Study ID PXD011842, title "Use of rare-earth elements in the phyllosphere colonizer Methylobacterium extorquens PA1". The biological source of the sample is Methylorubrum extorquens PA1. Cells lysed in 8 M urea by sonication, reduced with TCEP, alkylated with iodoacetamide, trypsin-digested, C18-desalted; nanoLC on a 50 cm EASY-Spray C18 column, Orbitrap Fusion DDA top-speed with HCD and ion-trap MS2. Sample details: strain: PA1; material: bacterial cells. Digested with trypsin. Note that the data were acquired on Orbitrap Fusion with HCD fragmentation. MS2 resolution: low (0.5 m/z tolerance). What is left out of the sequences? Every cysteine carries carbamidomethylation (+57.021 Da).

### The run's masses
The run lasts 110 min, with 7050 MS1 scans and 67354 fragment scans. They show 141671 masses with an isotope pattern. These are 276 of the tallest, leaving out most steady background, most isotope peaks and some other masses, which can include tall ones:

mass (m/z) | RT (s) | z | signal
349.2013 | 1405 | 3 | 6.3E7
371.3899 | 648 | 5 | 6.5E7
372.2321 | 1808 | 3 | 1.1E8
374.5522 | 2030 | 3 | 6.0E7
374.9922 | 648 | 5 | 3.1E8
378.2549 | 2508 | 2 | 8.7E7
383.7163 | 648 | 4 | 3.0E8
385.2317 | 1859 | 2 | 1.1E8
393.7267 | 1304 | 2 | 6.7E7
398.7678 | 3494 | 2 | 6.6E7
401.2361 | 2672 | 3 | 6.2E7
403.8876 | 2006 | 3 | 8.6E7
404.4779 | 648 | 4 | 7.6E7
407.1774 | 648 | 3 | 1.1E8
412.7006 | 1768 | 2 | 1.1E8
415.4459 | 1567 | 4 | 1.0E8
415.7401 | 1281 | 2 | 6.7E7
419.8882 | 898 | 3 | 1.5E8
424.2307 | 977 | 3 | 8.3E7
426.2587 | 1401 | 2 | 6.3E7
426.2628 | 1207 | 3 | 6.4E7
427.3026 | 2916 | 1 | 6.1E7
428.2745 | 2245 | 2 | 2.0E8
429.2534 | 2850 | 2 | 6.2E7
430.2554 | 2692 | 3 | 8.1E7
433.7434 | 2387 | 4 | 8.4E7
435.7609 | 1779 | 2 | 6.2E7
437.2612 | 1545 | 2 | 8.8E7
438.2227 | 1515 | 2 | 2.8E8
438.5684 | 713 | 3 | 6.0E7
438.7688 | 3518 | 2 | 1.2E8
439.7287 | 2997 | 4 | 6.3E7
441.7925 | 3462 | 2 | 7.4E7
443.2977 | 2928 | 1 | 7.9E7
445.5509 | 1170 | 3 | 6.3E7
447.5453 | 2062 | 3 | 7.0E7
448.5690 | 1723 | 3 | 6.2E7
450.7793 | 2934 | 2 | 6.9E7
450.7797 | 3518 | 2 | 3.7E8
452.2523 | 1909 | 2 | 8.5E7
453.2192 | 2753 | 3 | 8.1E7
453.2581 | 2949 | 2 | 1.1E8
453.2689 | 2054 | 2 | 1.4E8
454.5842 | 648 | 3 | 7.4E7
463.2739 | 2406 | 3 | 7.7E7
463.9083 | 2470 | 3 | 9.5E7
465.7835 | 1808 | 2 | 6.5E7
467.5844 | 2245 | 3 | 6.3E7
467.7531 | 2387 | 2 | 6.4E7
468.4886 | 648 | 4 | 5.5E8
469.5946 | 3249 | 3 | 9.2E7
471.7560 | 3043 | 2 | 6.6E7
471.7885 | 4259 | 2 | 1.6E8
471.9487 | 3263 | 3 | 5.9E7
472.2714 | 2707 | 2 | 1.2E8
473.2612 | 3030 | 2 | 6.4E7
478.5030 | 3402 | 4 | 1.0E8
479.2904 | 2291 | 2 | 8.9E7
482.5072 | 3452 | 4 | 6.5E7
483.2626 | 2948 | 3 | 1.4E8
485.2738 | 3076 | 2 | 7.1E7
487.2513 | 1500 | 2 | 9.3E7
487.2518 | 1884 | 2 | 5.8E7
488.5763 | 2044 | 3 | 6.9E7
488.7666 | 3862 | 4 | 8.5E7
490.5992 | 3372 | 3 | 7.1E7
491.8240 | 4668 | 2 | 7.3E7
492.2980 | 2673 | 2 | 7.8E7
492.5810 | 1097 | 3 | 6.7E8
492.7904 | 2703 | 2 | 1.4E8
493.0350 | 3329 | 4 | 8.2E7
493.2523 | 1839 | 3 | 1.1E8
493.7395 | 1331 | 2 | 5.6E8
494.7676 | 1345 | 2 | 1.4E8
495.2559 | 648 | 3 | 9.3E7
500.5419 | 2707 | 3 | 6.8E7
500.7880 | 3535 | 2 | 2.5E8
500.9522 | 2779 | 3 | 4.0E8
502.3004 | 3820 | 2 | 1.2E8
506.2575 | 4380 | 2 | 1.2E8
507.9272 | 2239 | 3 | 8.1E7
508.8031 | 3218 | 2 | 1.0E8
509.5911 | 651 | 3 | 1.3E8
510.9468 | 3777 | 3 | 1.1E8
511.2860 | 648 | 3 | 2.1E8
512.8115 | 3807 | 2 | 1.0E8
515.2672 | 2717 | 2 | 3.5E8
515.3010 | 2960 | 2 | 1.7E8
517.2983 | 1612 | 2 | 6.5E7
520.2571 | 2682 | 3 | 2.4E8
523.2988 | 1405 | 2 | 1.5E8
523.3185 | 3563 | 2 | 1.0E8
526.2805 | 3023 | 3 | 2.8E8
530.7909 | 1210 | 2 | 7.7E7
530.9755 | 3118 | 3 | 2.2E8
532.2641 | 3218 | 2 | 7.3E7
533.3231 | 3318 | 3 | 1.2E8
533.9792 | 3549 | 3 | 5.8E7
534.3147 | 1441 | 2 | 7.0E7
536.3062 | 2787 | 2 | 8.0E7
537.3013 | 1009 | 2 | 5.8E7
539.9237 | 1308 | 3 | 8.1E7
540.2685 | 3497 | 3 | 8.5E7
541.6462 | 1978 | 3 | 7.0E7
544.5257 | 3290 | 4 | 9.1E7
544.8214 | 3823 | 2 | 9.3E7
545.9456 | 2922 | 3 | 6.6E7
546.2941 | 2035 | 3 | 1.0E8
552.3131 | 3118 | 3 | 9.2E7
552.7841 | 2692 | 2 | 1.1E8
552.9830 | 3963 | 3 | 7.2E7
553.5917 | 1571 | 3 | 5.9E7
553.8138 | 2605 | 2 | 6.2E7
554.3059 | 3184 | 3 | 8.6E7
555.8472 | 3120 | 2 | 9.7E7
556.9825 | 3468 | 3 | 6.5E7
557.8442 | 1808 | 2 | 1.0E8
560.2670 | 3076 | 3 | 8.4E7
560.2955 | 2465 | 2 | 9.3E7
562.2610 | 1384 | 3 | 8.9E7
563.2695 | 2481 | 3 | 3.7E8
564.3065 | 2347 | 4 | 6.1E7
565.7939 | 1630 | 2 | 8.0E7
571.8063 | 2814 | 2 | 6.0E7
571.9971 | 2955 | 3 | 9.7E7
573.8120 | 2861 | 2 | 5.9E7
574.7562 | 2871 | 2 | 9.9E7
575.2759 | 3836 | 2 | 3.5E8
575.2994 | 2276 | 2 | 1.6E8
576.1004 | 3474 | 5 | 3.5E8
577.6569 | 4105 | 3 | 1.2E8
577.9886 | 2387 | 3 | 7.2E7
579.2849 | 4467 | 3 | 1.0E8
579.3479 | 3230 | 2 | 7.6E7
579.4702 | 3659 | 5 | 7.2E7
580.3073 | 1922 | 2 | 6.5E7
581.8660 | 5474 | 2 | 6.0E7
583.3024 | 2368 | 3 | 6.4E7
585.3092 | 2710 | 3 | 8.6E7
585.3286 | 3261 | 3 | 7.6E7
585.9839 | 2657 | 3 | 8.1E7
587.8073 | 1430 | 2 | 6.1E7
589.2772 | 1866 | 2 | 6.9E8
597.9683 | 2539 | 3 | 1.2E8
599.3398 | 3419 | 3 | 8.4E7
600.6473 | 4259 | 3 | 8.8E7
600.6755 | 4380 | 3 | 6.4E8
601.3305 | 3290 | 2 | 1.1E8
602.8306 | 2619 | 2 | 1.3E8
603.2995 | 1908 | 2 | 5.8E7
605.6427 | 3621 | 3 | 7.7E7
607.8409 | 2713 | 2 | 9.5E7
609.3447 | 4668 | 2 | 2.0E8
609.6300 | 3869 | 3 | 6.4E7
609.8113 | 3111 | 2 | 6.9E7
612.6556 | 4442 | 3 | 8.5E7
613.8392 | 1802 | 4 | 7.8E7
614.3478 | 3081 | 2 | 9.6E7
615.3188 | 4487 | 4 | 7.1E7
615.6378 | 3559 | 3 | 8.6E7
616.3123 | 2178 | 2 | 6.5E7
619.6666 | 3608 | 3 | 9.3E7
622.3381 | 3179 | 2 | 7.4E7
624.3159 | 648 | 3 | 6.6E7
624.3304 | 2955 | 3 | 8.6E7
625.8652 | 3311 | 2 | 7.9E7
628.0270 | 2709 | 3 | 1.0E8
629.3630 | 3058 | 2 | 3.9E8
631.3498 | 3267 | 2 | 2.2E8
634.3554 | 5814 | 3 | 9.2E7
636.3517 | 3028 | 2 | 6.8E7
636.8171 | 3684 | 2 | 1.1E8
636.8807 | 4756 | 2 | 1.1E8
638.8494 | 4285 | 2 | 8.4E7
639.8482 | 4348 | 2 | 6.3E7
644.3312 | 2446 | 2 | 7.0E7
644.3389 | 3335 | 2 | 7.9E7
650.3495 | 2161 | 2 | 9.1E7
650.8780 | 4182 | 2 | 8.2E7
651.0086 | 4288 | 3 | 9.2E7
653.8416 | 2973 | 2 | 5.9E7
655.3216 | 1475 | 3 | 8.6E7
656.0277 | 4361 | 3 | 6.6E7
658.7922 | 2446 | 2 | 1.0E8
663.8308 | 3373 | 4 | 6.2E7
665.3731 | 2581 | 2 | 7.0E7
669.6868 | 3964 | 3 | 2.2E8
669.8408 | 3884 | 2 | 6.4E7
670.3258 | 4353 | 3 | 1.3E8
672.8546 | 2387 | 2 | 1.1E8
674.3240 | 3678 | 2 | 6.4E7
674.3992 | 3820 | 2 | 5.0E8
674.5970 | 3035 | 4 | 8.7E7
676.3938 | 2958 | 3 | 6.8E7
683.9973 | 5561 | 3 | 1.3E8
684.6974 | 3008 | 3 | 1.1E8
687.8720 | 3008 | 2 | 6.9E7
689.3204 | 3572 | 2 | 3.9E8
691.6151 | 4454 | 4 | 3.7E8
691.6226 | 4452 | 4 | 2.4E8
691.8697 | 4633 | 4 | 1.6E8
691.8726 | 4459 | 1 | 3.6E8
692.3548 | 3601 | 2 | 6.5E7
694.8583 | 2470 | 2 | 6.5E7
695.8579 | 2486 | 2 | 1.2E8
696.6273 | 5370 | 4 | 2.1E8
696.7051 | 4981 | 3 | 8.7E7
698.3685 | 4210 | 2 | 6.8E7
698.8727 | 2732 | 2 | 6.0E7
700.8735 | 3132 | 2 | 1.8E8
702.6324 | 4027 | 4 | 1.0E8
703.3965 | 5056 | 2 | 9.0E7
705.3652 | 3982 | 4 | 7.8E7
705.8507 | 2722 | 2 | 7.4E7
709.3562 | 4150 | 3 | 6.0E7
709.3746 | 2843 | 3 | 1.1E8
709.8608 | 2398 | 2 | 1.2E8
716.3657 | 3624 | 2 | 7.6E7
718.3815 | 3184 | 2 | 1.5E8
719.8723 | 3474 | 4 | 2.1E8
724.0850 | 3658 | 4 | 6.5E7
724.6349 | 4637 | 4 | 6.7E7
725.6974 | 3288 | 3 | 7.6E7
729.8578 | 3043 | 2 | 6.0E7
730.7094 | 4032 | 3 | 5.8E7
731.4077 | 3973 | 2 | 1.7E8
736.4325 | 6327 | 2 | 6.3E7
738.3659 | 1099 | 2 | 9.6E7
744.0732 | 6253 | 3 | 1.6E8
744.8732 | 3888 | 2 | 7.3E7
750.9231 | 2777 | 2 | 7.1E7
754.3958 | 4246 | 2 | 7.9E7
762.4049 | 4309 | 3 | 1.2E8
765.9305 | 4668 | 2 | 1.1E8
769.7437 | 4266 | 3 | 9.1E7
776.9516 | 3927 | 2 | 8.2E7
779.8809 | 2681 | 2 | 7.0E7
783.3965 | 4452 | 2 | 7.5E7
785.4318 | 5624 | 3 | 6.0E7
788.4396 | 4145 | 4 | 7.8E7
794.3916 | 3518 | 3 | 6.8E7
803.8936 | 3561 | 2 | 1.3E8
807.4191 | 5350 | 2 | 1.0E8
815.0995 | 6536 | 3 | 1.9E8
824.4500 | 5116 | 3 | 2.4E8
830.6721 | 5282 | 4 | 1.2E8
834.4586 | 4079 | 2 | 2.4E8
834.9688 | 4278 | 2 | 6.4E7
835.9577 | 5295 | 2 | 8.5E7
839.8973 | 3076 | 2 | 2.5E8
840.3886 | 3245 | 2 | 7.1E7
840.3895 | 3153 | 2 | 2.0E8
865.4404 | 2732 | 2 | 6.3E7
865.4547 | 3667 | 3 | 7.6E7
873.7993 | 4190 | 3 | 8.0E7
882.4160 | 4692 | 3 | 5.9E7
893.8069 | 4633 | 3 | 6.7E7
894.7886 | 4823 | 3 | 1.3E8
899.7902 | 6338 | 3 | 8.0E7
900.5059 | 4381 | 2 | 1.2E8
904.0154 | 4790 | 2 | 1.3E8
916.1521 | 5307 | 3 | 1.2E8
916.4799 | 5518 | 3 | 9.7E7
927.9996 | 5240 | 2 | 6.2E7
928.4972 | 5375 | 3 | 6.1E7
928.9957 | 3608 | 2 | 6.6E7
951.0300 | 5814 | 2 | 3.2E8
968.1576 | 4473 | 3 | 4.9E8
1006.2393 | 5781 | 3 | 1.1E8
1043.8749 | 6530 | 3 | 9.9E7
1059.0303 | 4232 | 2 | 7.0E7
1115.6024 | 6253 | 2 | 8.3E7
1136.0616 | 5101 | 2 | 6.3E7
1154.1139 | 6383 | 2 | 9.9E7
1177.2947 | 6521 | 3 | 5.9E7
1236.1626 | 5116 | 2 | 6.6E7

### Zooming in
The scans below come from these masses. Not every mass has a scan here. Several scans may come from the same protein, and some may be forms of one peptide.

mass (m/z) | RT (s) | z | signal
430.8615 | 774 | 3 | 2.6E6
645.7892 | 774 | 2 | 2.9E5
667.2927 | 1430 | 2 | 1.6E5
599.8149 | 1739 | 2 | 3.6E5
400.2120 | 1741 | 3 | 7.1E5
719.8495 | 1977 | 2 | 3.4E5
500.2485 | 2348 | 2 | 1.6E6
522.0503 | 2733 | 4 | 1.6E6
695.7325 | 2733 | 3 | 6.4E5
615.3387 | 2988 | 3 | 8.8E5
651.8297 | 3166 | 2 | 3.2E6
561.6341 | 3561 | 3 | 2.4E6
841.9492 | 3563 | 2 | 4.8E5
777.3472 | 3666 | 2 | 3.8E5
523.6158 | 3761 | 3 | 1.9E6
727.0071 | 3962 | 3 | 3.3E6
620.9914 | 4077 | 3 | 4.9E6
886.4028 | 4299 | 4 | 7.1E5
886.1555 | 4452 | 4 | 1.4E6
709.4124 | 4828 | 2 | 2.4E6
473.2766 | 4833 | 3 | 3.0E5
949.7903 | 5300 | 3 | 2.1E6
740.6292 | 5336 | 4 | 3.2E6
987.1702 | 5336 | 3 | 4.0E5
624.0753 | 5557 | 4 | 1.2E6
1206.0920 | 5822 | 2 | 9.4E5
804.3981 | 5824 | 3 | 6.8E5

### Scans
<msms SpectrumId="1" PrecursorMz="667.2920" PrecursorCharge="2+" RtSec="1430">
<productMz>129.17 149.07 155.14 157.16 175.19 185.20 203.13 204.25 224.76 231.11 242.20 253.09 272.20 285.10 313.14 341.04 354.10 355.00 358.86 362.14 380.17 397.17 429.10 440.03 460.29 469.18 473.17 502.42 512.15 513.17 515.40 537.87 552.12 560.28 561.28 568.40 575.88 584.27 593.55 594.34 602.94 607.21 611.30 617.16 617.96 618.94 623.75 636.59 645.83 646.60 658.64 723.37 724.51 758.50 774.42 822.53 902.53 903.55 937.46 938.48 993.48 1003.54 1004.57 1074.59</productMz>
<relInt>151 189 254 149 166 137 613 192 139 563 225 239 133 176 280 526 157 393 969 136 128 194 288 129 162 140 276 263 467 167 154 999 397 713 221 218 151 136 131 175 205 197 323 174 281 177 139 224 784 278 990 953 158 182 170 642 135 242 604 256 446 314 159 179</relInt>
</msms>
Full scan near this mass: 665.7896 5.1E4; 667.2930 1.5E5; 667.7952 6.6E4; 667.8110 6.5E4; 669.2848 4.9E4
Ions assigned:
mz,ion
175.19,y(1) +R
560.28,y(6)
723.37,y(7) +Y
822.53,y(8) +V
937.46,y(9) +D
1074.59,y(10) +H
537.87,y(10)^2
397.17,b(3) +[Carbamyl]-SEH
512.15,b(4) +D
611.30,b(5) +V
774.42,b(6) +Y
157.16,y(1)-H2O
658.64,precursor-H2O^2
513.17,b(4) M+1
561.28,y(6) M+1
724.51,y(7) M+1
938.48,y(9) M+1
Top hit: [Carbamyl]-SEHDVYGGPSSR (moderate, 80%)
Source protein: Electron transfer flavoprotein-ubiquinone oxidoreductase (KEC54_23795, A0AAX3WCS3, Methylorubrum extorquens), if the peptide is right

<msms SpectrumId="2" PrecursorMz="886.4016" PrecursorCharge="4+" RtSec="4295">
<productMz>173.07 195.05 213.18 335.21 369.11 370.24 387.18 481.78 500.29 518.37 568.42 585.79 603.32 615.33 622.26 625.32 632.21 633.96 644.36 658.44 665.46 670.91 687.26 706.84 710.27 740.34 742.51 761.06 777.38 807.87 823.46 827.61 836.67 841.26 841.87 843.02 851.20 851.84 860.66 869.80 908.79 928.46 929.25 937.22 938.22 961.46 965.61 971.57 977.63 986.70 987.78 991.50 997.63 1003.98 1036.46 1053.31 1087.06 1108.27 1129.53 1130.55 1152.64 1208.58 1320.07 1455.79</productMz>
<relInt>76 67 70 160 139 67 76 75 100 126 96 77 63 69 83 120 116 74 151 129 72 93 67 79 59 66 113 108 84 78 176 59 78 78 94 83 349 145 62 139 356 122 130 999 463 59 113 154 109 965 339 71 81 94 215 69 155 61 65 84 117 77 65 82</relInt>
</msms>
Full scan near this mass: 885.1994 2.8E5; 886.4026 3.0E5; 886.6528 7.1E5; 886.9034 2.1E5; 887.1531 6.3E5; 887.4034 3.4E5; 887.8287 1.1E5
Ions assigned:
mz,ion
335.21,y(2) +CR
644.36,y(5) +GHD
1152.64,y(10)
706.84,y(12)^2 +FL
742.51,y(13)^2 +A
851.20,y(15)^2 +GC
908.79,y(16)^2 +N[Deamidated]
937.22,y(17)^2 +G
625.32,y(17)^3
986.70,y(18)^2 +V
658.44,y(18)^3
1036.46,y(19)^2 +V
971.57,y(29)^3
387.18,b(4)
518.37,b(5) +M
632.21,b(6) +N
1129.53,b(13)
977.63,y(18)-H2O^2
500.29,b(5)-H2O
615.33,b(6)-NH3
997.63,b(11)-H2O
1455.79,b(16)-NH3
777.38,b(17)-H2O^2
1130.55,b(24)-H2O^2
Top hit: EGVTMNPGTAGGGLETVVGN[Deamidated]GCAFLANSHVGHDCR (high, 85%)
Source protein: Acyl-[acyl-carrier-protein]--UDP-N-acetylglucosamine O-acyltransferase (lpxA, B7KUW6, Methylorubrum extorquens)

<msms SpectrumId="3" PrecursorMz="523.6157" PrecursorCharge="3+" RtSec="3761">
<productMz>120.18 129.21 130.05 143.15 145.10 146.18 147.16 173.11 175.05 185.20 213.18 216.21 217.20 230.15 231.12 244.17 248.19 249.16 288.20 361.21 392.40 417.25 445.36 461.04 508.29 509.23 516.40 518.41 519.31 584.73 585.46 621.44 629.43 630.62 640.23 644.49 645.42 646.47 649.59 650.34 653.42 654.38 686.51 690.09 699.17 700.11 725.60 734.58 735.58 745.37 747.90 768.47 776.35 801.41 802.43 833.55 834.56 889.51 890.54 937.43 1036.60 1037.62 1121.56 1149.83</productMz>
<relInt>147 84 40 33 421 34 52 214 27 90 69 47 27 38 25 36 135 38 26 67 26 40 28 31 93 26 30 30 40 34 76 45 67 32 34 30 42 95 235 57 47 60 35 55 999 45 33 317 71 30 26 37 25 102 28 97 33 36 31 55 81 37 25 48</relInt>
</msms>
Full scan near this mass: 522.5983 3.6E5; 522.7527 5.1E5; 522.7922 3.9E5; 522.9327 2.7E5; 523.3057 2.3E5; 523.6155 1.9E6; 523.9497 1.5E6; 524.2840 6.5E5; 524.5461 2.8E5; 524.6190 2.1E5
Ions assigned:
mz,ion
147.16,y(1) +K
248.19,y(2) +T
361.21,y(3) +L
508.29,y(4) +F
621.44,y(5) +L
768.47,y(6) +F
649.59,y(10)^2
699.17,y(11)^2 +V
734.58,y(12)^2 +A
173.11,b(2) +TA
801.41,b(7)
129.21,y(1)-H2O
230.15,y(2)-H2O
654.38,b(6)-H2O
145.10,a(2)
244.17,a(3)
120.18,imm. F
509.23,y(4) M+1
802.43,b(7) M+1
Top hit: TAVERDEFLFLTK (very high, 99%)
Source protein: Electron transfer flavoprotein-ubiquinone oxidoreductase (KEC54_23795, A0AAX3WCS3, Methylorubrum extorquens)

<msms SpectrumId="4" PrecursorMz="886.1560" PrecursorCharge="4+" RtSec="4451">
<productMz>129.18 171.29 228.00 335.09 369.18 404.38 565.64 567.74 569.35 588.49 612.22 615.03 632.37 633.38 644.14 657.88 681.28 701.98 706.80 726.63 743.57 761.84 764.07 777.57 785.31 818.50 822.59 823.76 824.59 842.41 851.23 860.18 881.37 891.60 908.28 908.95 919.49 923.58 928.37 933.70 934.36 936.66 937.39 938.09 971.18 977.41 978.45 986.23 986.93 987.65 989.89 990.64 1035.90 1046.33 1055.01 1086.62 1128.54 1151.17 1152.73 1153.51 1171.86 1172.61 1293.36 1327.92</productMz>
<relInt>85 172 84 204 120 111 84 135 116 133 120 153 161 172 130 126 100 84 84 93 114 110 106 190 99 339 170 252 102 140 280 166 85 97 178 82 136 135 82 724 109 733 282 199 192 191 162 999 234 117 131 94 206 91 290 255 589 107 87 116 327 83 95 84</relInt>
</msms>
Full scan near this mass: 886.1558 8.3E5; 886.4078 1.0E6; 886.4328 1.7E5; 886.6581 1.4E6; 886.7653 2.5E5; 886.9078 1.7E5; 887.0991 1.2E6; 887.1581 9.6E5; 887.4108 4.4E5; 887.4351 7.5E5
Compared with scan 2, this peptide measures about 0.98 Da lighter. The peaks in common include that scan's b(6), y(2), y(5), y(10), y(12)^2 and y(18)^2.
Ions assigned:
mz,ion
335.09,y(2) +CR
644.14,y(5) +GHD
743.57,y(6) +V
1152.73,y(10)
633.38,y(11)^2 +L
706.80,y(12)^2 +F
822.59,y(14)^2 +CA
936.66,y(17)^2 +GNG
986.23,y(18)^2 +V
657.88,y(18)^3
1035.90,y(19)^2 +V
632.37,b(6)
369.18,b(4)-H2O
777.57,b(17)-H2O^2
Top hit: EGVTMNPGTAGGGLETVVGNGCAFLANSHVGHDCR (very high, 99%)
Source protein: Acyl-[acyl-carrier-protein]--UDP-N-acetylglucosamine O-acyltransferase (lpxA, B7KUW6, Methylorubrum extorquens)

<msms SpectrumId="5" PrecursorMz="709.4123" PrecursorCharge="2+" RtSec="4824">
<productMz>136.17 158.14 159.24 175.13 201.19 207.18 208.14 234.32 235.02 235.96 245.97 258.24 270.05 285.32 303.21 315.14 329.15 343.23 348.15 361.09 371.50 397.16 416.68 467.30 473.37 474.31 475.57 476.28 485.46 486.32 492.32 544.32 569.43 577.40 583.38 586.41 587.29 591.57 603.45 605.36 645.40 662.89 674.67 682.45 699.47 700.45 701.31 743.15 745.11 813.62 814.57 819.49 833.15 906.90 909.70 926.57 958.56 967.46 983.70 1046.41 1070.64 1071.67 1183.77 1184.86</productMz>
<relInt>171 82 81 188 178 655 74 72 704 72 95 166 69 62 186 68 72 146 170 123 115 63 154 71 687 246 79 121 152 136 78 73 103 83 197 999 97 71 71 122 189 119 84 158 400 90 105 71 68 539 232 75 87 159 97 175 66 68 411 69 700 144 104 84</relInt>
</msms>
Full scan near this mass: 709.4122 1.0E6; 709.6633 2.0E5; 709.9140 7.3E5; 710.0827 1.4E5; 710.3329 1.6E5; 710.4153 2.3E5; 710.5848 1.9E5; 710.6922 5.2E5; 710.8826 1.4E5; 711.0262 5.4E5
Ions assigned:
mz,ion
175.13,y(1) +R
303.21,y(2) +Q
473.37,y(4) +GL
586.41,y(5) +I
699.47,y(6) +I
813.62,y(7) +N
926.57,y(8) +L
983.70,y(9) +G
1070.64,y(10) +S
1183.77,y(11) +L
235.02,b(2) +AY
348.15,b(3) +L
492.32,b(5) +SG
605.36,b(6) +L
158.14,y(1)-NH3
285.32,y(2)-H2O
569.43,y(5)-NH3
682.45,y(6)-NH3
583.38,y(11)-H2O^2
207.18,a(2)
577.40,a(6)
136.17,imm. Y
814.57,y(7) M+1
1071.67,y(10) M+1
1184.86,y(11) M+1
Top hit: AYLSGLNIIGLQR (very high, 99%)
Source protein: Acyl-[acyl-carrier-protein]--UDP-N-acetylglucosamine O-acyltransferase (lpxA, B7KUW6, Methylorubrum extorquens)

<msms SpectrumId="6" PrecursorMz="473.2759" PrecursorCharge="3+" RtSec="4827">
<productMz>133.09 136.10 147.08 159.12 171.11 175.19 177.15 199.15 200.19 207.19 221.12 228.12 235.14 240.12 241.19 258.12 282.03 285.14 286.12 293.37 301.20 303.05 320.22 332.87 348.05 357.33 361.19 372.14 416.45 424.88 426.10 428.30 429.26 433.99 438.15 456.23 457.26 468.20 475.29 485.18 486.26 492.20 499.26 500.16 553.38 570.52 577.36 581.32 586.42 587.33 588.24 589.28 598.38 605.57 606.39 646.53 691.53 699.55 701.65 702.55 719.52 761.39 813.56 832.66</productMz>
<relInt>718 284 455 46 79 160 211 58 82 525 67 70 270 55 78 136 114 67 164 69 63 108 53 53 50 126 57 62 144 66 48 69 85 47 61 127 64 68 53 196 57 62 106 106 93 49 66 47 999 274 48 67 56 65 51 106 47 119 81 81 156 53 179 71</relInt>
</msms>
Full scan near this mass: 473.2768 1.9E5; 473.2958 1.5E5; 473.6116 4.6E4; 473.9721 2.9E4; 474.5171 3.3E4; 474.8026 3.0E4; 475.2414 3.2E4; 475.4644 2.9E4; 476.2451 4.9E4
Same neutral mass as scan 5, in a different charge state and at about the same time. Recurring here: scan 5's b(2), y(1), y(5), y(6) and y(7).
Ions assigned:
mz,ion
175.19,y(1) +R
416.45,y(3) +LQ
586.42,y(5) +IG
699.55,y(6) +I
813.56,y(7) +N
235.14,b(2) +AY
719.52,b(7)
832.66,b(8) +I
286.12,y(2)-NH3
456.23,y(4)-NH3
207.19,a(2)
320.22,a(3)
303.05,b(6)^2 or y(2)
136.10,imm. Y
587.33,y(5) M+1
Top hit: AYLSGLNIIGLQR (very high, 99%)
Source protein: Acyl-[acyl-carrier-protein]--UDP-N-acetylglucosamine O-acyltransferase (lpxA, B7KUW6, Methylorubrum extorquens)

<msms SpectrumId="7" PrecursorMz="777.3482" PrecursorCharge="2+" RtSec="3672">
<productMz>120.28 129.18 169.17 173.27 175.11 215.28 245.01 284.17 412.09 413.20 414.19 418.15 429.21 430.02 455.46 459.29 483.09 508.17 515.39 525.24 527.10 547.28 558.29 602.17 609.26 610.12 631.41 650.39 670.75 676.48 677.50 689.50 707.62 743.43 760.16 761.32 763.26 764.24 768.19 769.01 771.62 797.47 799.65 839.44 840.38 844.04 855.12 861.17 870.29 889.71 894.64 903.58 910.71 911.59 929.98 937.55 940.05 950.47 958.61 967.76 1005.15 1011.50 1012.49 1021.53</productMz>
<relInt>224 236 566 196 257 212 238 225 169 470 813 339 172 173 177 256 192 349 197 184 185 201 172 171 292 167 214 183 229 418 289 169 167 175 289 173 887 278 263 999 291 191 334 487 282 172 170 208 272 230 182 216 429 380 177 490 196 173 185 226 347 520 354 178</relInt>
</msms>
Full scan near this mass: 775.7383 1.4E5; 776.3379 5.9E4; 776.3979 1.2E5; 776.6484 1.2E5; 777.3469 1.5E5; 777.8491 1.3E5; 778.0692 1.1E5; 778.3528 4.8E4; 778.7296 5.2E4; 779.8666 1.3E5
Ions assigned:
mz,ion
175.11,y(1) +R
418.15,y(3) +GW
547.28,y(4) +E
676.48,y(5) +E
839.44,y(6) +Y
910.71,y(7) +A
1011.50,y(8) +T
430.02,b(4)
169.17,b(2)-NH3
284.17,b(3)-NH3
412.09,b(4)-H2O
413.20,b(4)-NH3
525.24,b(5)-H2O
515.39,a(5)
840.38,y(6) M+1
1012.49,y(8) M+1
Top hit: QGDELTAYEEGWR (very high, 99%)
Source protein: Electron transfer flavoprotein-ubiquinone oxidoreductase (KEC54_23795, A0AAX3WCS3, Methylorubrum extorquens)

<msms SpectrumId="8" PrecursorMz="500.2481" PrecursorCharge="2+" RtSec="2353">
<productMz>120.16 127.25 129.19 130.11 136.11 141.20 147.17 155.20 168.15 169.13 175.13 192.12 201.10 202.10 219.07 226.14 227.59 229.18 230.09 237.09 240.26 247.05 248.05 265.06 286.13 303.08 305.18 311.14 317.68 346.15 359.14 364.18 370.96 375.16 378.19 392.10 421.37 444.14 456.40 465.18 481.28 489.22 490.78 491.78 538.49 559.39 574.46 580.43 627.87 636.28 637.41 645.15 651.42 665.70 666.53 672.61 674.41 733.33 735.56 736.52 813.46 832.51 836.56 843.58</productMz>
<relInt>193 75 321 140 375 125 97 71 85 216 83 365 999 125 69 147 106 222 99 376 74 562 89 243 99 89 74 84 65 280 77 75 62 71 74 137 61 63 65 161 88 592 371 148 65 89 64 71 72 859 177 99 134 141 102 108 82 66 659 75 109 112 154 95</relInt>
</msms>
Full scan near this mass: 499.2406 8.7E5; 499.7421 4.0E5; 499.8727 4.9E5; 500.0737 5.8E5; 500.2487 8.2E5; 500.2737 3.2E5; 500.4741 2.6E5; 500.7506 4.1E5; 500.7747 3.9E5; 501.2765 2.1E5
Ions assigned:
mz,ion
175.13,y(1) +R
303.08,y(3) +GA
489.22,y(5) +GE
636.28,y(6) +F
265.06,b(2) +YT
364.18,b(3) +V
286.13,y(3)-NH3
359.14,y(7)-H2O^2
247.05,b(2)-H2O
346.15,b(3)-H2O
237.09,a(2)
490.78,precursor-H2O^2
120.16,imm. F
637.41,y(6) M+1
Top hit: YTVFGEGAR (very high, 99%)
Source protein: Electron transfer flavoprotein-ubiquinone oxidoreductase (KEC54_23795, A0AAX3WCS3, Methylorubrum extorquens)

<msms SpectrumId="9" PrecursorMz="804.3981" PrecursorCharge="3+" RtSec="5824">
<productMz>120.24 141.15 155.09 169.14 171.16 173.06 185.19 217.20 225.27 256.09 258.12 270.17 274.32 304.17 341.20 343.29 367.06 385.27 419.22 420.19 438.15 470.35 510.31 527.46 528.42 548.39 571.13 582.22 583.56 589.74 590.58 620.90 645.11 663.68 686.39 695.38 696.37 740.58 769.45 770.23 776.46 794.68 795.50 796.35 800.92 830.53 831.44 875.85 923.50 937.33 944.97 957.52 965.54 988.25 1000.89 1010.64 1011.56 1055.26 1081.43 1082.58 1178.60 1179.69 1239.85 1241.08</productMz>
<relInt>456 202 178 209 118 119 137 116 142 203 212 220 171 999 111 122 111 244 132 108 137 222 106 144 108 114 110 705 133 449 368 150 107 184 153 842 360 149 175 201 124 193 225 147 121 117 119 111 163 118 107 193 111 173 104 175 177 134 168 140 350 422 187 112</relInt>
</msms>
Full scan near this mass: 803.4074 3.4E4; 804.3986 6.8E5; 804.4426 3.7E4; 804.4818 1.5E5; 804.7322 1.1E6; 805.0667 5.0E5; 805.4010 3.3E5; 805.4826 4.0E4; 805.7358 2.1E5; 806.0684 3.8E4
Ions assigned:
mz,ion
304.17,y(2) +ER
419.22,y(3) +D
582.22,y(4) +Y
695.38,y(5) +L
923.50,y(7) +EV
1010.64,y(8) +S
1081.43,y(9) +A
1178.60,y(10) +P
589.74,y(10)^2
663.68,y(11)^2 +F
740.58,y(13)^2 +PG
258.12,b(3) +AEG
769.45,b(8)
776.46,y(6)-H2O
1011.56,b(10)-H2O
988.25,b(19)-H2O^2
173.06,a(2)
120.24,imm. F
696.37,y(5) M+1
1082.58,y(9) M+1
Top hit: AEGLGVEIYPGFPASEVLYDER (very high, 99%)
Source protein: Electron transfer flavoprotein-ubiquinone oxidoreductase (KEC54_23795, A0AAX3WCS3, Methylorubrum extorquens)

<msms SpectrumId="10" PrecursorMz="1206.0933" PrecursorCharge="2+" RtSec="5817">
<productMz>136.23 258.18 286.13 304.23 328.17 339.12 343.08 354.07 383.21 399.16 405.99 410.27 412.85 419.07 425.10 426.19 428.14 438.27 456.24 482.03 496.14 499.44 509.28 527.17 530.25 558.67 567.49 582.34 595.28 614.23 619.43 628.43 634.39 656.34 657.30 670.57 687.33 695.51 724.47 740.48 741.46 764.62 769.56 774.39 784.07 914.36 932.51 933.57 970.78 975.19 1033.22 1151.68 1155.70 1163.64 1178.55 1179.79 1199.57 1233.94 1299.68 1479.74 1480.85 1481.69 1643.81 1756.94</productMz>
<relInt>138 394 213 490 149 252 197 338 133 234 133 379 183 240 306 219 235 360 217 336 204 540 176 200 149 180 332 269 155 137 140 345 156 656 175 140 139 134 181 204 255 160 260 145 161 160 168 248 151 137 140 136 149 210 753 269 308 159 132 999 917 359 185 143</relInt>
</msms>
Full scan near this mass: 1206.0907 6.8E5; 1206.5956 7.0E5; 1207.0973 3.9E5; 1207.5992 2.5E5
Same neutral mass as scan 9, in a different charge state and at about the same time. Recurring here: that scan's b(3), b(8), y(2), y(3), y(4), y(5), y(10) and y(13)^2.
Ions assigned:
mz,ion
304.23,y(2) +ER
419.07,y(3) +D
582.34,y(4) +Y
695.51,y(5) +L
1178.55,y(10)
1479.74,y(13) +PGF
740.48,y(13)^2
258.18,b(3) +AEG
428.14,b(5) +LG
527.17,b(6) +V
656.34,b(7) +E
769.56,b(8) +I
932.51,b(9) +Y
286.13,y(2)-H2O
410.27,b(5)-H2O
509.28,b(6)-H2O
914.36,b(9)-H2O
628.43,a(7)
741.46,a(8)
136.23,imm. Y
657.30,b(7) M+1
1480.85,y(13) M+1
Top hit: AEGLGVEIYPGFPASEVLYDER (very high, 99%)
Source protein: Electron transfer flavoprotein-ubiquinone oxidoreductase (KEC54_23795, A0AAX3WCS3, Methylorubrum extorquens)

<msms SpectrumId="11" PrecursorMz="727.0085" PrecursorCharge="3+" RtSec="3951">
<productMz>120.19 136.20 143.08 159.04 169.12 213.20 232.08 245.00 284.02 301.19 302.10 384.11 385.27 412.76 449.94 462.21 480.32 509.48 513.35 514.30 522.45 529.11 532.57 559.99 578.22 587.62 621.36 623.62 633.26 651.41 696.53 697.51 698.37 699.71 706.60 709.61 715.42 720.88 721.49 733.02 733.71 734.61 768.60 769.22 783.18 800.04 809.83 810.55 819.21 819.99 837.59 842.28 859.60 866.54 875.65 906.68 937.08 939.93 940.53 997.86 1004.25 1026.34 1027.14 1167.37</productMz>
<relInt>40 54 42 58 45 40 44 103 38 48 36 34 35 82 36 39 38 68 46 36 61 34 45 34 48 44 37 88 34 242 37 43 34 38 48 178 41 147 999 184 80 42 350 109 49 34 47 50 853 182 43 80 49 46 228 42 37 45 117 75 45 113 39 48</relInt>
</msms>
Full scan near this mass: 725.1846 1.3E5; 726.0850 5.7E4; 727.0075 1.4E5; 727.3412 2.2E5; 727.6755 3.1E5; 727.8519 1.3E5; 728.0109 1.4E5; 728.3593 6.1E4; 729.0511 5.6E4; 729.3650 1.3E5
Ions assigned:
mz,ion
232.08,y(2) +GR
522.45,y(9)^2
651.41,y(11)^2 +EE
733.02,y(12)^2 +Y
819.21,y(14)^2 +TA
875.65,y(15)^2 +L
939.93,y(16)^2 +E
1026.34,y(18)^2 +GD
301.19,b(3) +QGD
715.42,b(7)
169.12,b(2)-NH3
768.60,y(13)^2 or b(13)^2
136.20,imm. Y
159.04,imm. W
Top hit: QGDELTAYEEGWRDSPIGR (very high, 99%)
Source protein: Electron transfer flavoprotein-ubiquinone oxidoreductase (KEC54_23795, A0AAX3WCS3, Methylorubrum extorquens)

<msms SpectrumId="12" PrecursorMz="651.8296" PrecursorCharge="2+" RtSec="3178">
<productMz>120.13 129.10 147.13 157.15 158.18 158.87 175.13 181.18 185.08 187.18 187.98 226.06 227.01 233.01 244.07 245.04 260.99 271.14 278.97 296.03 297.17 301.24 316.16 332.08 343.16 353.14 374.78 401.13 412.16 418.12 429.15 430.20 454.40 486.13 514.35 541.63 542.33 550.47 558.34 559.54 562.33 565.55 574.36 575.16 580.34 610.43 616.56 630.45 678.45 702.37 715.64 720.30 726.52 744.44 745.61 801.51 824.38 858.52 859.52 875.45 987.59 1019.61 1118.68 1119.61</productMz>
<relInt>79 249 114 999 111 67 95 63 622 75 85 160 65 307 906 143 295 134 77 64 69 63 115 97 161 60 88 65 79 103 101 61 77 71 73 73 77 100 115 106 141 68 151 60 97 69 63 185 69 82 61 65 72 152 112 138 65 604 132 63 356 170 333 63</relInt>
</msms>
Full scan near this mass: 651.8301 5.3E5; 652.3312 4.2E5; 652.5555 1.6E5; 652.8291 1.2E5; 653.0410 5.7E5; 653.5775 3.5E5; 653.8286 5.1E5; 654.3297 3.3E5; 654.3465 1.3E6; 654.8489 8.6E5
Ions assigned:
mz,ion
147.13,y(1) +K
244.07,y(2) +P
343.16,y(3) +V
558.34,y(5) +QS
744.44,y(6) +W
801.51,y(7) +G
858.52,y(8) +G
987.59,y(9) +E
1118.68,y(10) +M
616.56,y(11)^2 +I
185.08,b(2) +AI
316.16,b(3) +M
129.10,y(1)-H2O
226.06,y(2)-H2O
412.16,y(4)-H2O
726.52,y(6)-H2O
157.15,a(2)
859.52,y(8) M+1
1119.61,y(10) M+1
Top hit: AIMEGGWQSVPK (very high, 99%)
Source protein: Electron transfer flavoprotein-ubiquinone oxidoreductase (KEC54_23795, A0AAX3WCS3, Methylorubrum extorquens)

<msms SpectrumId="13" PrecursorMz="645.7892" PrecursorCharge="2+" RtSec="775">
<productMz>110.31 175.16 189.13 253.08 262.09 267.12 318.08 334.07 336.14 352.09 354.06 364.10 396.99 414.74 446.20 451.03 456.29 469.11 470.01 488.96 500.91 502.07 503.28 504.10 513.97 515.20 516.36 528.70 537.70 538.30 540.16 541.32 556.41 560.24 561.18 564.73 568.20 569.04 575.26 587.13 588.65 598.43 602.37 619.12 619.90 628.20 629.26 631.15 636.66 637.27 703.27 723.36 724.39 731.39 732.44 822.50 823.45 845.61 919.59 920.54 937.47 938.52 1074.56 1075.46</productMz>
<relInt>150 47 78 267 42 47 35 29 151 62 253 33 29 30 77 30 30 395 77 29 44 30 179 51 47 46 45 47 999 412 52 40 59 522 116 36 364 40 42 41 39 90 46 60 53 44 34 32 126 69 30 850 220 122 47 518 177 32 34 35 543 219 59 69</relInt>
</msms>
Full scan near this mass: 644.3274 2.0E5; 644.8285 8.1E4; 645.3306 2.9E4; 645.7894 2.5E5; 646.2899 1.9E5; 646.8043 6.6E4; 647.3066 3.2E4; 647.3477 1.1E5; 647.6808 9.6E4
Ions assigned:
mz,ion
175.16,y(1) +R
262.09,y(2) +S
446.20,y(4) +PS
503.28,y(5) +G
560.24,y(6) +G
723.36,y(7) +Y
822.50,y(8) +V
937.47,y(9) +D
1074.56,y(10) +H
537.70,y(10)^2
602.37,y(11)^2 +E
354.06,b(3) +SEH
469.11,b(4) +D
568.20,b(5) +V
731.39,b(6) +Y
336.14,b(3)-H2O
189.13,a(2)
540.16,a(5)
703.27,a(6)
636.66,precursor-H2O^2
470.01,b(4) M+1
504.10,y(5) M+1
561.18,y(6) M+1
569.04,b(5) M+1
724.39,y(7) M+1
732.44,b(6) M+1
823.45,y(8) M+1
938.52,y(9) M+1
Top hit: SEHDVYGGPSSR (very high, 99%)
Source protein: Electron transfer flavoprotein-ubiquinone oxidoreductase (KEC54_23795, A0AAX3WCS3, Methylorubrum extorquens)

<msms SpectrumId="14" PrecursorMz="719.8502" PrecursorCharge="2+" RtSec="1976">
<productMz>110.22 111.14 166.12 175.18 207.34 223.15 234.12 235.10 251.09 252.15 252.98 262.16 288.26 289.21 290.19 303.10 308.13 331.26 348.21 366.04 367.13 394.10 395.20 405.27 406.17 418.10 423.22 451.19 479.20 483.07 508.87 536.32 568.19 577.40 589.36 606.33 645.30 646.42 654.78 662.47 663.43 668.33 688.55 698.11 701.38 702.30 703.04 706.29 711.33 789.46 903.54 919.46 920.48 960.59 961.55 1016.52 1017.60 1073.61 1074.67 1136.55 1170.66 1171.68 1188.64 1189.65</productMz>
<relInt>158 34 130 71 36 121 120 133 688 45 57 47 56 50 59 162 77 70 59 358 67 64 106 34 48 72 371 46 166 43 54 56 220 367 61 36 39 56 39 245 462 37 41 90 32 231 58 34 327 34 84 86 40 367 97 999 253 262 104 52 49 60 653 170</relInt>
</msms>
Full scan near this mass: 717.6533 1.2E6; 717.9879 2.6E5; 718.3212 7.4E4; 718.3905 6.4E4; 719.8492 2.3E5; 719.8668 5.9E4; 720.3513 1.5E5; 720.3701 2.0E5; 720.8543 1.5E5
Ions assigned:
mz,ion
175.18,y(1) +R
303.10,y(3) +GA
418.10,y(4) +D
646.42,y(6) +VE
919.46,y(9) +SSV
1016.52,y(10) +P
508.87,y(10)^2
577.40,y(11)^2 +H
662.47,y(13)^2 +GI
423.22,b(4)
405.27,b(4)-H2O
589.36,b(6)-H2O
395.20,a(4)
711.33,precursor-H2O^2
110.22,imm. H
920.48,y(9) M+1
1017.60,y(10) M+1
Top hit: DGIHPSSVVEDGAR (very high, 98%)
Source protein: Acyl-[acyl-carrier-protein]--UDP-N-acetylglucosamine O-acyltransferase (lpxA, B7KUW6, Methylorubrum extorquens)

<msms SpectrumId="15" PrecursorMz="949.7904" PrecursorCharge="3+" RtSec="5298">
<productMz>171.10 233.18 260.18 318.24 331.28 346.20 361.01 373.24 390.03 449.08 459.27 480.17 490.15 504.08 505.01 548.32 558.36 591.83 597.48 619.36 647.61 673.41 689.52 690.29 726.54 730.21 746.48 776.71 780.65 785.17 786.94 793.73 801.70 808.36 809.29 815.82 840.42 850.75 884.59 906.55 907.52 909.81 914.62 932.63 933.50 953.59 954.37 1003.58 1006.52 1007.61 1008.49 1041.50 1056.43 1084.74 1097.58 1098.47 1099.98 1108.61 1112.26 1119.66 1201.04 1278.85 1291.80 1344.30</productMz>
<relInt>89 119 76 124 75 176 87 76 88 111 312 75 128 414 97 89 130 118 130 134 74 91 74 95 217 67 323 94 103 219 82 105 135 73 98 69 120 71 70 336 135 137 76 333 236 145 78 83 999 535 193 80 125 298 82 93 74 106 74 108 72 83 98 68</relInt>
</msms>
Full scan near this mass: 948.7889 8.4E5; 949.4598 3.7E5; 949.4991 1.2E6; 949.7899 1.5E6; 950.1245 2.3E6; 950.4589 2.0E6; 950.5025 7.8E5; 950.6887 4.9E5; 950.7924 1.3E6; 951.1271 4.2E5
Ions assigned:
mz,ion
346.20,y(3) +GNR
459.27,y(4) +L
558.36,y(5) +V
689.52,y(6) +M
746.48,y(7) +G
1006.52,y(9) +PY
504.08,y(9)^2
1119.66,y(10) +I
480.17,b(5)
840.42,b(9)
953.59,b(10) +L
1097.58,b(12) +SG
785.17,b(16)^2
1007.61,y(9) M+1
Top hit: VGDHAFVGGLSGLENDCIPYGMVLGNR (very high, 99%)
Source protein: Acyl-[acyl-carrier-protein]--UDP-N-acetylglucosamine O-acyltransferase (lpxA, B7KUW6, Methylorubrum extorquens)

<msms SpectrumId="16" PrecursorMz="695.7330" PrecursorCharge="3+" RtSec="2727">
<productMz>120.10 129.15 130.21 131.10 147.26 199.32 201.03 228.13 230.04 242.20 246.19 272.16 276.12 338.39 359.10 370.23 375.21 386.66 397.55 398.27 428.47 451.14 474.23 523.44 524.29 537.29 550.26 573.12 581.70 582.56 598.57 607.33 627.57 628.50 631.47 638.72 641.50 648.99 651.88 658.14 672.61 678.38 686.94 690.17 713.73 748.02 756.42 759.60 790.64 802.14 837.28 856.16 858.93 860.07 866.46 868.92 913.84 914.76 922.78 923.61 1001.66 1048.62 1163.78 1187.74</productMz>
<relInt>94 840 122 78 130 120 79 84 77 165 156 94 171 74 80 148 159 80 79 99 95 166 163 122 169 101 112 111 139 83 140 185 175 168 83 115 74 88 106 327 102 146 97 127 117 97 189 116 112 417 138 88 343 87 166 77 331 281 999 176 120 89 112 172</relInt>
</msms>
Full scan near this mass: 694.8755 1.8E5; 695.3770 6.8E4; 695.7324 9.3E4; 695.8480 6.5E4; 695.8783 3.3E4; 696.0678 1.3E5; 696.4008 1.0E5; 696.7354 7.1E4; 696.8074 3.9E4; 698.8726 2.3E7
Ions assigned:
mz,ion
276.12,y(2) +EK
375.21,y(3) +V
474.23,y(4) +V
1001.66,y(9)
1187.74,y(11) +GE
802.14,y(15)^2
858.93,y(16)^2 +L
922.78,y(17)^2 +Q
242.20,b(2) +LK
370.23,b(3) +Q
641.50,b(6) +LSA
607.33,b(11)^2
856.16,b(16)^2
129.15,y(1)-H2O
748.02,b(14)-H2O^2
658.14,y(18)^3 or y(12)^2
Top hit: LKQLSAEKGEELSVVVVEK (very high, 99%)
Source protein: Electron transfer flavoprotein-ubiquinone oxidoreductase (KEC54_23795, A0AAX3WCS3, Methylorubrum extorquens)

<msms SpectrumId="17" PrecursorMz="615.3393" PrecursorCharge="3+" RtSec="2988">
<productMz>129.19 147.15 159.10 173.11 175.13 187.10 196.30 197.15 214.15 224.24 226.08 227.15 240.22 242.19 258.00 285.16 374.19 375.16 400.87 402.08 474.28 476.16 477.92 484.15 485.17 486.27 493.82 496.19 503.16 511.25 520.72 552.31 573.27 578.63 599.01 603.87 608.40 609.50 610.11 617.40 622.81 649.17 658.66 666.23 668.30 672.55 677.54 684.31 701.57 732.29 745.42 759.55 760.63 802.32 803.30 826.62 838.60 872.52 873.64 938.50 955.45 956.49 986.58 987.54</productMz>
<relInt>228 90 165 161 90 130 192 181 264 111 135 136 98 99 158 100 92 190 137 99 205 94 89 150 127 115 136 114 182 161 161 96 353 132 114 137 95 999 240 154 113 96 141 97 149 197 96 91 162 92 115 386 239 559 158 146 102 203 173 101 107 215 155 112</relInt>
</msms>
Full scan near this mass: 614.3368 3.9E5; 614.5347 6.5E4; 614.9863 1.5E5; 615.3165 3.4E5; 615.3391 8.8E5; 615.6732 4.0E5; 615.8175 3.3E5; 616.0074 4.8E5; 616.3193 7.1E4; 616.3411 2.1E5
Against scan 16, this peptide measures about 241.18 Da lighter. The peaks in common include that scan's y(3), y(4) and y(15)^2.
Ions assigned:
mz,ion
147.15,y(1) +K
375.16,y(3) +VE
474.28,y(4) +V
573.27,y(5) +V
672.55,y(6) +V
759.55,y(7) +S
872.52,y(8) +L
658.66,y(12)^2
802.32,y(15)^2 +SAE
242.19,b(2) +QL
511.25,b(5)-H2O
214.15,a(2)
609.50,precursor-H2O^3
760.63,y(7) M+1
Top hit: QLSAEKGEELSVVVVEK (very high, 99%)
Source protein: Electron transfer flavoprotein-ubiquinone oxidoreductase (KEC54_23795, A0AAX3WCS3, Methylorubrum extorquens)

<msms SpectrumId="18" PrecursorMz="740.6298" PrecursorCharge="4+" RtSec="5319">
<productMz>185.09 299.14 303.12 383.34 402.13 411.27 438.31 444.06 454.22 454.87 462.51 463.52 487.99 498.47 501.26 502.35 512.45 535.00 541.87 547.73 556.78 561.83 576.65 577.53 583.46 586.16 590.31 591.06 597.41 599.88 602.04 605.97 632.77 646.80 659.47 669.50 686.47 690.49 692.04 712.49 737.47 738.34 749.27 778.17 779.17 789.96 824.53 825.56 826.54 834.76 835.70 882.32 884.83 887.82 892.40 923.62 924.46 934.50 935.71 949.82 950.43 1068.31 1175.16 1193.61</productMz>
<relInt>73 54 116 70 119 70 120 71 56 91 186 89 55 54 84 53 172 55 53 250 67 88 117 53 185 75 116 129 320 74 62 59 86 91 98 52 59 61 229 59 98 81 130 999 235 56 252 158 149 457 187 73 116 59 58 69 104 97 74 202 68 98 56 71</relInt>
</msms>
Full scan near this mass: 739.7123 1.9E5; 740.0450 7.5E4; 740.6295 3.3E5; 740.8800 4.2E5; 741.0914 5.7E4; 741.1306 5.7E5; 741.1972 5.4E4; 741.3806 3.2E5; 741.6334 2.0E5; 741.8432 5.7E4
Ions assigned:
mz,ion
303.12,y(3) +AGR
402.13,y(4) +V
501.26,y(5) +V
737.47,y(7) +HV
824.53,y(8) +S
923.62,y(9) +V
462.51,y(9)^2
692.04,y(13)^2
749.27,y(14)^2 +D
778.17,y(15)^2 +G
834.76,y(16)^2 +L
556.78,y(16)^3
1068.31,y(21)^2
949.82,y(27)^3
882.32,b(8)
547.73,b(10)^2 +PD
1193.61,b(11) +V
597.41,b(11)^2
646.80,b(12)^2 +V
583.46,y(11)^2 or y(6)-NH3
Top hit: IGPFCHIGPDVVLGDGCELVSHVVVAGR (very high, 99%)
Source protein: Acyl-[acyl-carrier-protein]--UDP-N-acetylglucosamine O-acyltransferase (lpxA, B7KUW6, Methylorubrum extorquens)

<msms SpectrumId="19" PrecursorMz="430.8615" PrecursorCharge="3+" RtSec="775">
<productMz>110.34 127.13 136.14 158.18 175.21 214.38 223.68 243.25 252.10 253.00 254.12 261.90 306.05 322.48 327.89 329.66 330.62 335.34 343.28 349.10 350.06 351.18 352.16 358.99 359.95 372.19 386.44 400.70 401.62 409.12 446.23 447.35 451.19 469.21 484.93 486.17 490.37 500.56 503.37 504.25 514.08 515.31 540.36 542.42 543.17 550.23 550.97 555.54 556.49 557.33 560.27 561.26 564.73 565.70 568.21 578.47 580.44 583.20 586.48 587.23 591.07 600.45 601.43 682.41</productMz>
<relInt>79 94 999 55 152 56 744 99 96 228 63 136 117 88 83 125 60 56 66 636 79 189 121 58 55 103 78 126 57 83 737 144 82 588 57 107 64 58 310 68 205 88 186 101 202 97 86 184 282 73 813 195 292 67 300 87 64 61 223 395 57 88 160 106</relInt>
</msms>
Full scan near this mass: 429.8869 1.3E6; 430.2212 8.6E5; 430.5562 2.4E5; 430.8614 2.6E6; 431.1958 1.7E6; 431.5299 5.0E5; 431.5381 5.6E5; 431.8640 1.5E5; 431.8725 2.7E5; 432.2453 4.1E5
Same neutral mass as scan 13, at another charge and at about the same time. Recurring here: scan 13's b(5), y(1), y(4), y(5) and y(6).
Ions assigned:
mz,ion
175.21,y(1) +R
349.10,y(3) +SS
446.23,y(4) +P
223.68,y(4)^2
503.37,y(5) +G
560.27,y(6) +G
568.21,b(5)
158.18,y(1)-NH3
451.19,b(4)-H2O
469.21,b(4) or y(9)^2
136.14,imm. Y
350.06,y(3) M+1
447.35,y(4) M+1
504.25,y(5) M+1
561.26,y(6) M+1
Top hit: SEHDVYGGPSSR (very high, 99%)
Source protein: Electron transfer flavoprotein-ubiquinone oxidoreductase (KEC54_23795, A0AAX3WCS3, Methylorubrum extorquens)

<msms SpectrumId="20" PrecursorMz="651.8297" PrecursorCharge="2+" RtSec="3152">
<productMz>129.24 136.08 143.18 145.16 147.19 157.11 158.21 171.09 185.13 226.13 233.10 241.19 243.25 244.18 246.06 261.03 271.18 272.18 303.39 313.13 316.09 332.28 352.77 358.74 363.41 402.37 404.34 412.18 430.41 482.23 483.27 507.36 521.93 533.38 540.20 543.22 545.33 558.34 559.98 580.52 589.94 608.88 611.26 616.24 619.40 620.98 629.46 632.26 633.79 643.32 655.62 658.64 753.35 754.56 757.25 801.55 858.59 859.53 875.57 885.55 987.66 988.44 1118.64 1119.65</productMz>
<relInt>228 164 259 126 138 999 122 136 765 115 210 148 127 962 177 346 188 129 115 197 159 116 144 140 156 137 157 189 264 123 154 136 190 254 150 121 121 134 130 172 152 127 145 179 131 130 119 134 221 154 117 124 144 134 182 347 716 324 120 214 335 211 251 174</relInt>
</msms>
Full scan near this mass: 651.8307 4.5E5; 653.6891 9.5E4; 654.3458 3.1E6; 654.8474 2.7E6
The same precursor as scan 12 and at about the same time. The peaks in common include that scan's b(2), y(1), y(2), y(5), y(7), y(8), y(9) and y(10).
Ions assigned:
mz,ion
147.19,y(1) +K
244.18,y(2) +P
430.41,y(4) +SV
558.34,y(5) +Q
801.55,y(7) +GW
858.59,y(8) +G
987.66,y(9) +E
1118.64,y(10) +M
559.98,y(10)^2
185.13,b(2) +AI
129.24,y(1)-H2O
157.11,a(2)
859.53,y(8) M+1
1119.65,y(10) M+1
Top hit: AIMEGGWQSVPK (very high, 99%)
Source protein: Electron transfer flavoprotein-ubiquinone oxidoreductase (KEC54_23795, A0AAX3WCS3, Methylorubrum extorquens)

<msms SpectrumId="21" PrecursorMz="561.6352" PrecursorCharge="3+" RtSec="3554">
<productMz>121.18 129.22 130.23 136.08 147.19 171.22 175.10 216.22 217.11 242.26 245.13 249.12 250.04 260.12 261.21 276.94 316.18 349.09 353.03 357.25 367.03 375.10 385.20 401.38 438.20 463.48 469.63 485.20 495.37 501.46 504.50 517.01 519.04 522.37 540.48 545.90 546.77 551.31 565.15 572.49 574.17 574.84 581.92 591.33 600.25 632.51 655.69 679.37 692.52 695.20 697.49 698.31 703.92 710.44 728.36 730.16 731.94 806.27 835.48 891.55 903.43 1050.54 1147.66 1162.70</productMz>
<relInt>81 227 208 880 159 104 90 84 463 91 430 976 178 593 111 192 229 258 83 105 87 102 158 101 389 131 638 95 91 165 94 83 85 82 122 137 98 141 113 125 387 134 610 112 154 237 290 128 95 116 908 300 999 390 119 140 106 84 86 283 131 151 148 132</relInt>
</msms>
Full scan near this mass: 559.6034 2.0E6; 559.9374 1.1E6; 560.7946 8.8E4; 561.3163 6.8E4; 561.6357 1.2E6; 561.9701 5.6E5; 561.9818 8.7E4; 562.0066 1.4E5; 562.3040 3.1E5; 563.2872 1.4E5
Ions assigned:
mz,ion
147.19,y(1) +K
260.12,y(2) +L
600.25,y(5) +PQD
697.49,y(6) +P
891.55,y(8) +GH
1162.70,y(11) +ASI
581.92,y(11)^2
655.69,y(12)^2 +F
703.92,y(13)^2 +P
469.63,y(13)^3
679.37,b(6)
242.26,y(2)-H2O
249.12,a(2)
357.25,y(3)-H2O or b(3)-NH3
136.08,imm. Y
698.31,y(6) M+1
Top hit: IYPFASIGHPPQDLK (very high, 99%)
Source protein: Acyl-[acyl-carrier-protein]--UDP-N-acetylglucosamine O-acyltransferase (lpxA, B7KUW6, Methylorubrum extorquens)

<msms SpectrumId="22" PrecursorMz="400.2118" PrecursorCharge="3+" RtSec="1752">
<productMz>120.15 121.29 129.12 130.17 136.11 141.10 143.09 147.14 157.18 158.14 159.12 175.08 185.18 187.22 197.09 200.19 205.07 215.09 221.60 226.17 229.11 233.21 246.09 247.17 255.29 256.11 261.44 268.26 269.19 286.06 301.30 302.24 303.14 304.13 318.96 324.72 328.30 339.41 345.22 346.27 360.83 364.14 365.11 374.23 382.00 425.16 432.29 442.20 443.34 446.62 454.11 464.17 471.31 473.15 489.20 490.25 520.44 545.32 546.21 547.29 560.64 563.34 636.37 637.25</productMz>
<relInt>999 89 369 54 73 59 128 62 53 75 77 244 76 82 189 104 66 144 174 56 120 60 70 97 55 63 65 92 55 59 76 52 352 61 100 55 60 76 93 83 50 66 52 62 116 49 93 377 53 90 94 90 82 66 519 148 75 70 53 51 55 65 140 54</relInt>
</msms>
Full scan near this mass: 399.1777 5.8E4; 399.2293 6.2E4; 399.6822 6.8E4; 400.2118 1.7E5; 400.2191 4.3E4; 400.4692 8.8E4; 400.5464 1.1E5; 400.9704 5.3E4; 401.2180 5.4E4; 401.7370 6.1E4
Relative to scan 8, this peptide measures about 199.13 Da heavier. The peaks in common include that scan's y(1), y(3), y(5) and y(6). Moved by the same mass: scan 8's b(2) to 464.17 (b(4) here), b(3) to 563.34 (b(5) here).
Ions assigned:
mz,ion
175.08,y(1) +R
246.09,y(2) +A
303.14,y(3) +G
432.29,y(4) +E
489.20,y(5) +G
636.37,y(6) +F
318.96,y(6)^2
200.19,b(2) +AK
464.17,b(4) +YT
563.34,b(5) +V
229.11,y(2)-NH3
345.22,b(3)-H2O
545.32,b(5)-H2O
120.15,imm. F
136.11,imm. Y
490.25,y(5) M+1
637.25,y(6) M+1
Top hit: AKYTVFGEGAR (very high, 99%)
Source protein: Electron transfer flavoprotein-ubiquinone oxidoreductase (KEC54_23795, A0AAX3WCS3, Methylorubrum extorquens)

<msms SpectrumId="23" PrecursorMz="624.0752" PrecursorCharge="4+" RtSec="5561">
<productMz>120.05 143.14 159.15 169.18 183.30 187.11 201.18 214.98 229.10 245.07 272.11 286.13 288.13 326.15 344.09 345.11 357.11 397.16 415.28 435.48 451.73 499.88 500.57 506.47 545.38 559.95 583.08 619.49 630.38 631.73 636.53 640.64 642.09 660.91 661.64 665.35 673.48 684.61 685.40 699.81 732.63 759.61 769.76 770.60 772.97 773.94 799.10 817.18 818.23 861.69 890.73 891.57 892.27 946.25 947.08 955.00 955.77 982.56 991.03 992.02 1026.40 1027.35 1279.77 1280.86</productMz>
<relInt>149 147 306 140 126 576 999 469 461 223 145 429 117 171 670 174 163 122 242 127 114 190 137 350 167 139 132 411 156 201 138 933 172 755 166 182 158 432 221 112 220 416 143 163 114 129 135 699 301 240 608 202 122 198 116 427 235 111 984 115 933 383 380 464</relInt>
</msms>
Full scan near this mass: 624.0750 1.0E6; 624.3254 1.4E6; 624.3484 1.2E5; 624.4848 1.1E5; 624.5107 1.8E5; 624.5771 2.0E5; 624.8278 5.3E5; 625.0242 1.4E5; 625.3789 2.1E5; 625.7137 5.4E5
Ions assigned:
mz,ion
288.13,y(2) +IR
435.48,y(3) +F
506.47,y(4) +A
619.49,y(5) +L
732.63,y(6) +I
861.69,y(7) +E
499.88,y(8)^2 +H
1279.77,y(11) +PAI
640.64,y(11)^2
759.61,y(13)^2 +TH
890.73,y(15)^2 +FD
955.00,y(16)^2 +E
660.91,y(17)^3 +A
1026.40,y(18)^2 +A
684.61,y(18)^3
799.10,y(21)^3 +EDV
229.10,b(2) +VE
344.09,b(3) +D
773.94,b(21)^3
946.25,y(16)-H2O^2
326.15,b(3)-H2O
201.18,a(2)
415.28,a(4)
545.38,y(14)^3 or b(15)^3
817.18,y(14)^2 or b(15)^2
120.05,imm. F
Top hit: VEDVAAEFDTHPAIHEILAFIR (very high, 99%)
Source protein: Acyl-[acyl-carrier-protein]--UDP-N-acetylglucosamine O-acyltransferase (lpxA, B7KUW6, Methylorubrum extorquens)

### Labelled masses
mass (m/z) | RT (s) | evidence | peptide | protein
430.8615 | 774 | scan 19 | SEHDVYGGPSSR | Electron transfer flavoprotein-ubiquinone oxidoreductase (A0AAX3WCS3)
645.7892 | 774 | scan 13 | SEHDVYGGPSSR | Electron transfer flavoprotein-ubiquinone oxidoreductase (A0AAX3WCS3)
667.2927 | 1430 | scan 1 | [Carbamyl]-SEHDVYGGPSSR (uncertain) | Electron transfer flavoprotein-ubiquinone oxidoreductase (A0AAX3WCS3), if the peptide is right
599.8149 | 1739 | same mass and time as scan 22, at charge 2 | AKYTVFGEGAR | Electron transfer flavoprotein-ubiquinone oxidoreductase (A0AAX3WCS3)
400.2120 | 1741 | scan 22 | AKYTVFGEGAR | Electron transfer flavoprotein-ubiquinone oxidoreductase (A0AAX3WCS3)
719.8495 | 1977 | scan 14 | DGIHPSSVVEDGAR | lpxA
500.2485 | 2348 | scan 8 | YTVFGEGAR | Electron transfer flavoprotein-ubiquinone oxidoreductase (A0AAX3WCS3)
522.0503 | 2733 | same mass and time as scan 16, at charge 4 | LKQLSAEKGEELSVVVVEK | Electron transfer flavoprotein-ubiquinone oxidoreductase (A0AAX3WCS3)
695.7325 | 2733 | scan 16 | LKQLSAEKGEELSVVVVEK | Electron transfer flavoprotein-ubiquinone oxidoreductase (A0AAX3WCS3)
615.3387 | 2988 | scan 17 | QLSAEKGEELSVVVVEK | Electron transfer flavoprotein-ubiquinone oxidoreductase (A0AAX3WCS3)
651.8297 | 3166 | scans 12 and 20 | AIMEGGWQSVPK | Electron transfer flavoprotein-ubiquinone oxidoreductase (A0AAX3WCS3)
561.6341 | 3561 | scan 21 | IYPFASIGHPPQDLK | lpxA
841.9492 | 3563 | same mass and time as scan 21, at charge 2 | IYPFASIGHPPQDLK | lpxA
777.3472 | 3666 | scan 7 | QGDELTAYEEGWR | Electron transfer flavoprotein-ubiquinone oxidoreductase (A0AAX3WCS3)
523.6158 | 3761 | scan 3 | TAVERDEFLFLTK | Electron transfer flavoprotein-ubiquinone oxidoreductase (A0AAX3WCS3)
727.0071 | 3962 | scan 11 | QGDELTAYEEGWRDSPIGR | Electron transfer flavoprotein-ubiquinone oxidoreductase (A0AAX3WCS3)
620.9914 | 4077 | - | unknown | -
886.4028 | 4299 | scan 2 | EGVTMNPGTAGGGLETVVGN[Deamidated]GCAFLANSHVGHDCR | lpxA
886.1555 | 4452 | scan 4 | EGVTMNPGTAGGGLETVVGNGCAFLANSHVGHDCR | lpxA
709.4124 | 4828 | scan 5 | AYLSGLNIIGLQR | lpxA
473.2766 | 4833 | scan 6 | AYLSGLNIIGLQR | lpxA
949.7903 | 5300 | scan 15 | VGDHAFVGGLSGLENDCIPYGMVLGNR | lpxA
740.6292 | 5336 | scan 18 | IGPFCHIGPDVVLGDGCELVSHVVVAGR | lpxA
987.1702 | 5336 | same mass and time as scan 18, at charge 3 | IGPFCHIGPDVVLGDGCELVSHVVVAGR | lpxA
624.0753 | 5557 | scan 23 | VEDVAAEFDTHPAIHEILAFIR | lpxA
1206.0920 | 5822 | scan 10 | AEGLGVEIYPGFPASEVLYDER | Electron transfer flavoprotein-ubiquinone oxidoreductase (A0AAX3WCS3)
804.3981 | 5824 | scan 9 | AEGLGVEIYPGFPASEVLYDER | Electron transfer flavoprotein-ubiquinone oxidoreductase (A0AAX3WCS3)

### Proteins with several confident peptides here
- Scans 2, 4, 5, 6, 14, 15, 18, 21 and 23: 7 peptides of Acyl-[acyl-carrier-protein]--UDP-N-acetylglucosamine O-acyltransferase (lpxA, B7KUW6, Methylorubrum extorquens). These scans cover residues 3-16, 23-50, 59-73, 91-125, 162-201 and 230-251 of its 268 residues.
- Scans 3, 7, 8, 9, 10, 11, 12, 13, 16, 17, 19, 20 and 22: 10 peptides of Electron transfer flavoprotein-ubiquinone oxidoreductase (KEC54_23795, A0AAX3WCS3, Methylorubrum extorquens). These scans cover residues 29-47, 83-95, 131-152, 183-193, 307-318, 365-383 and 487-498 of its 557 residues. Scan 1 may belong here too.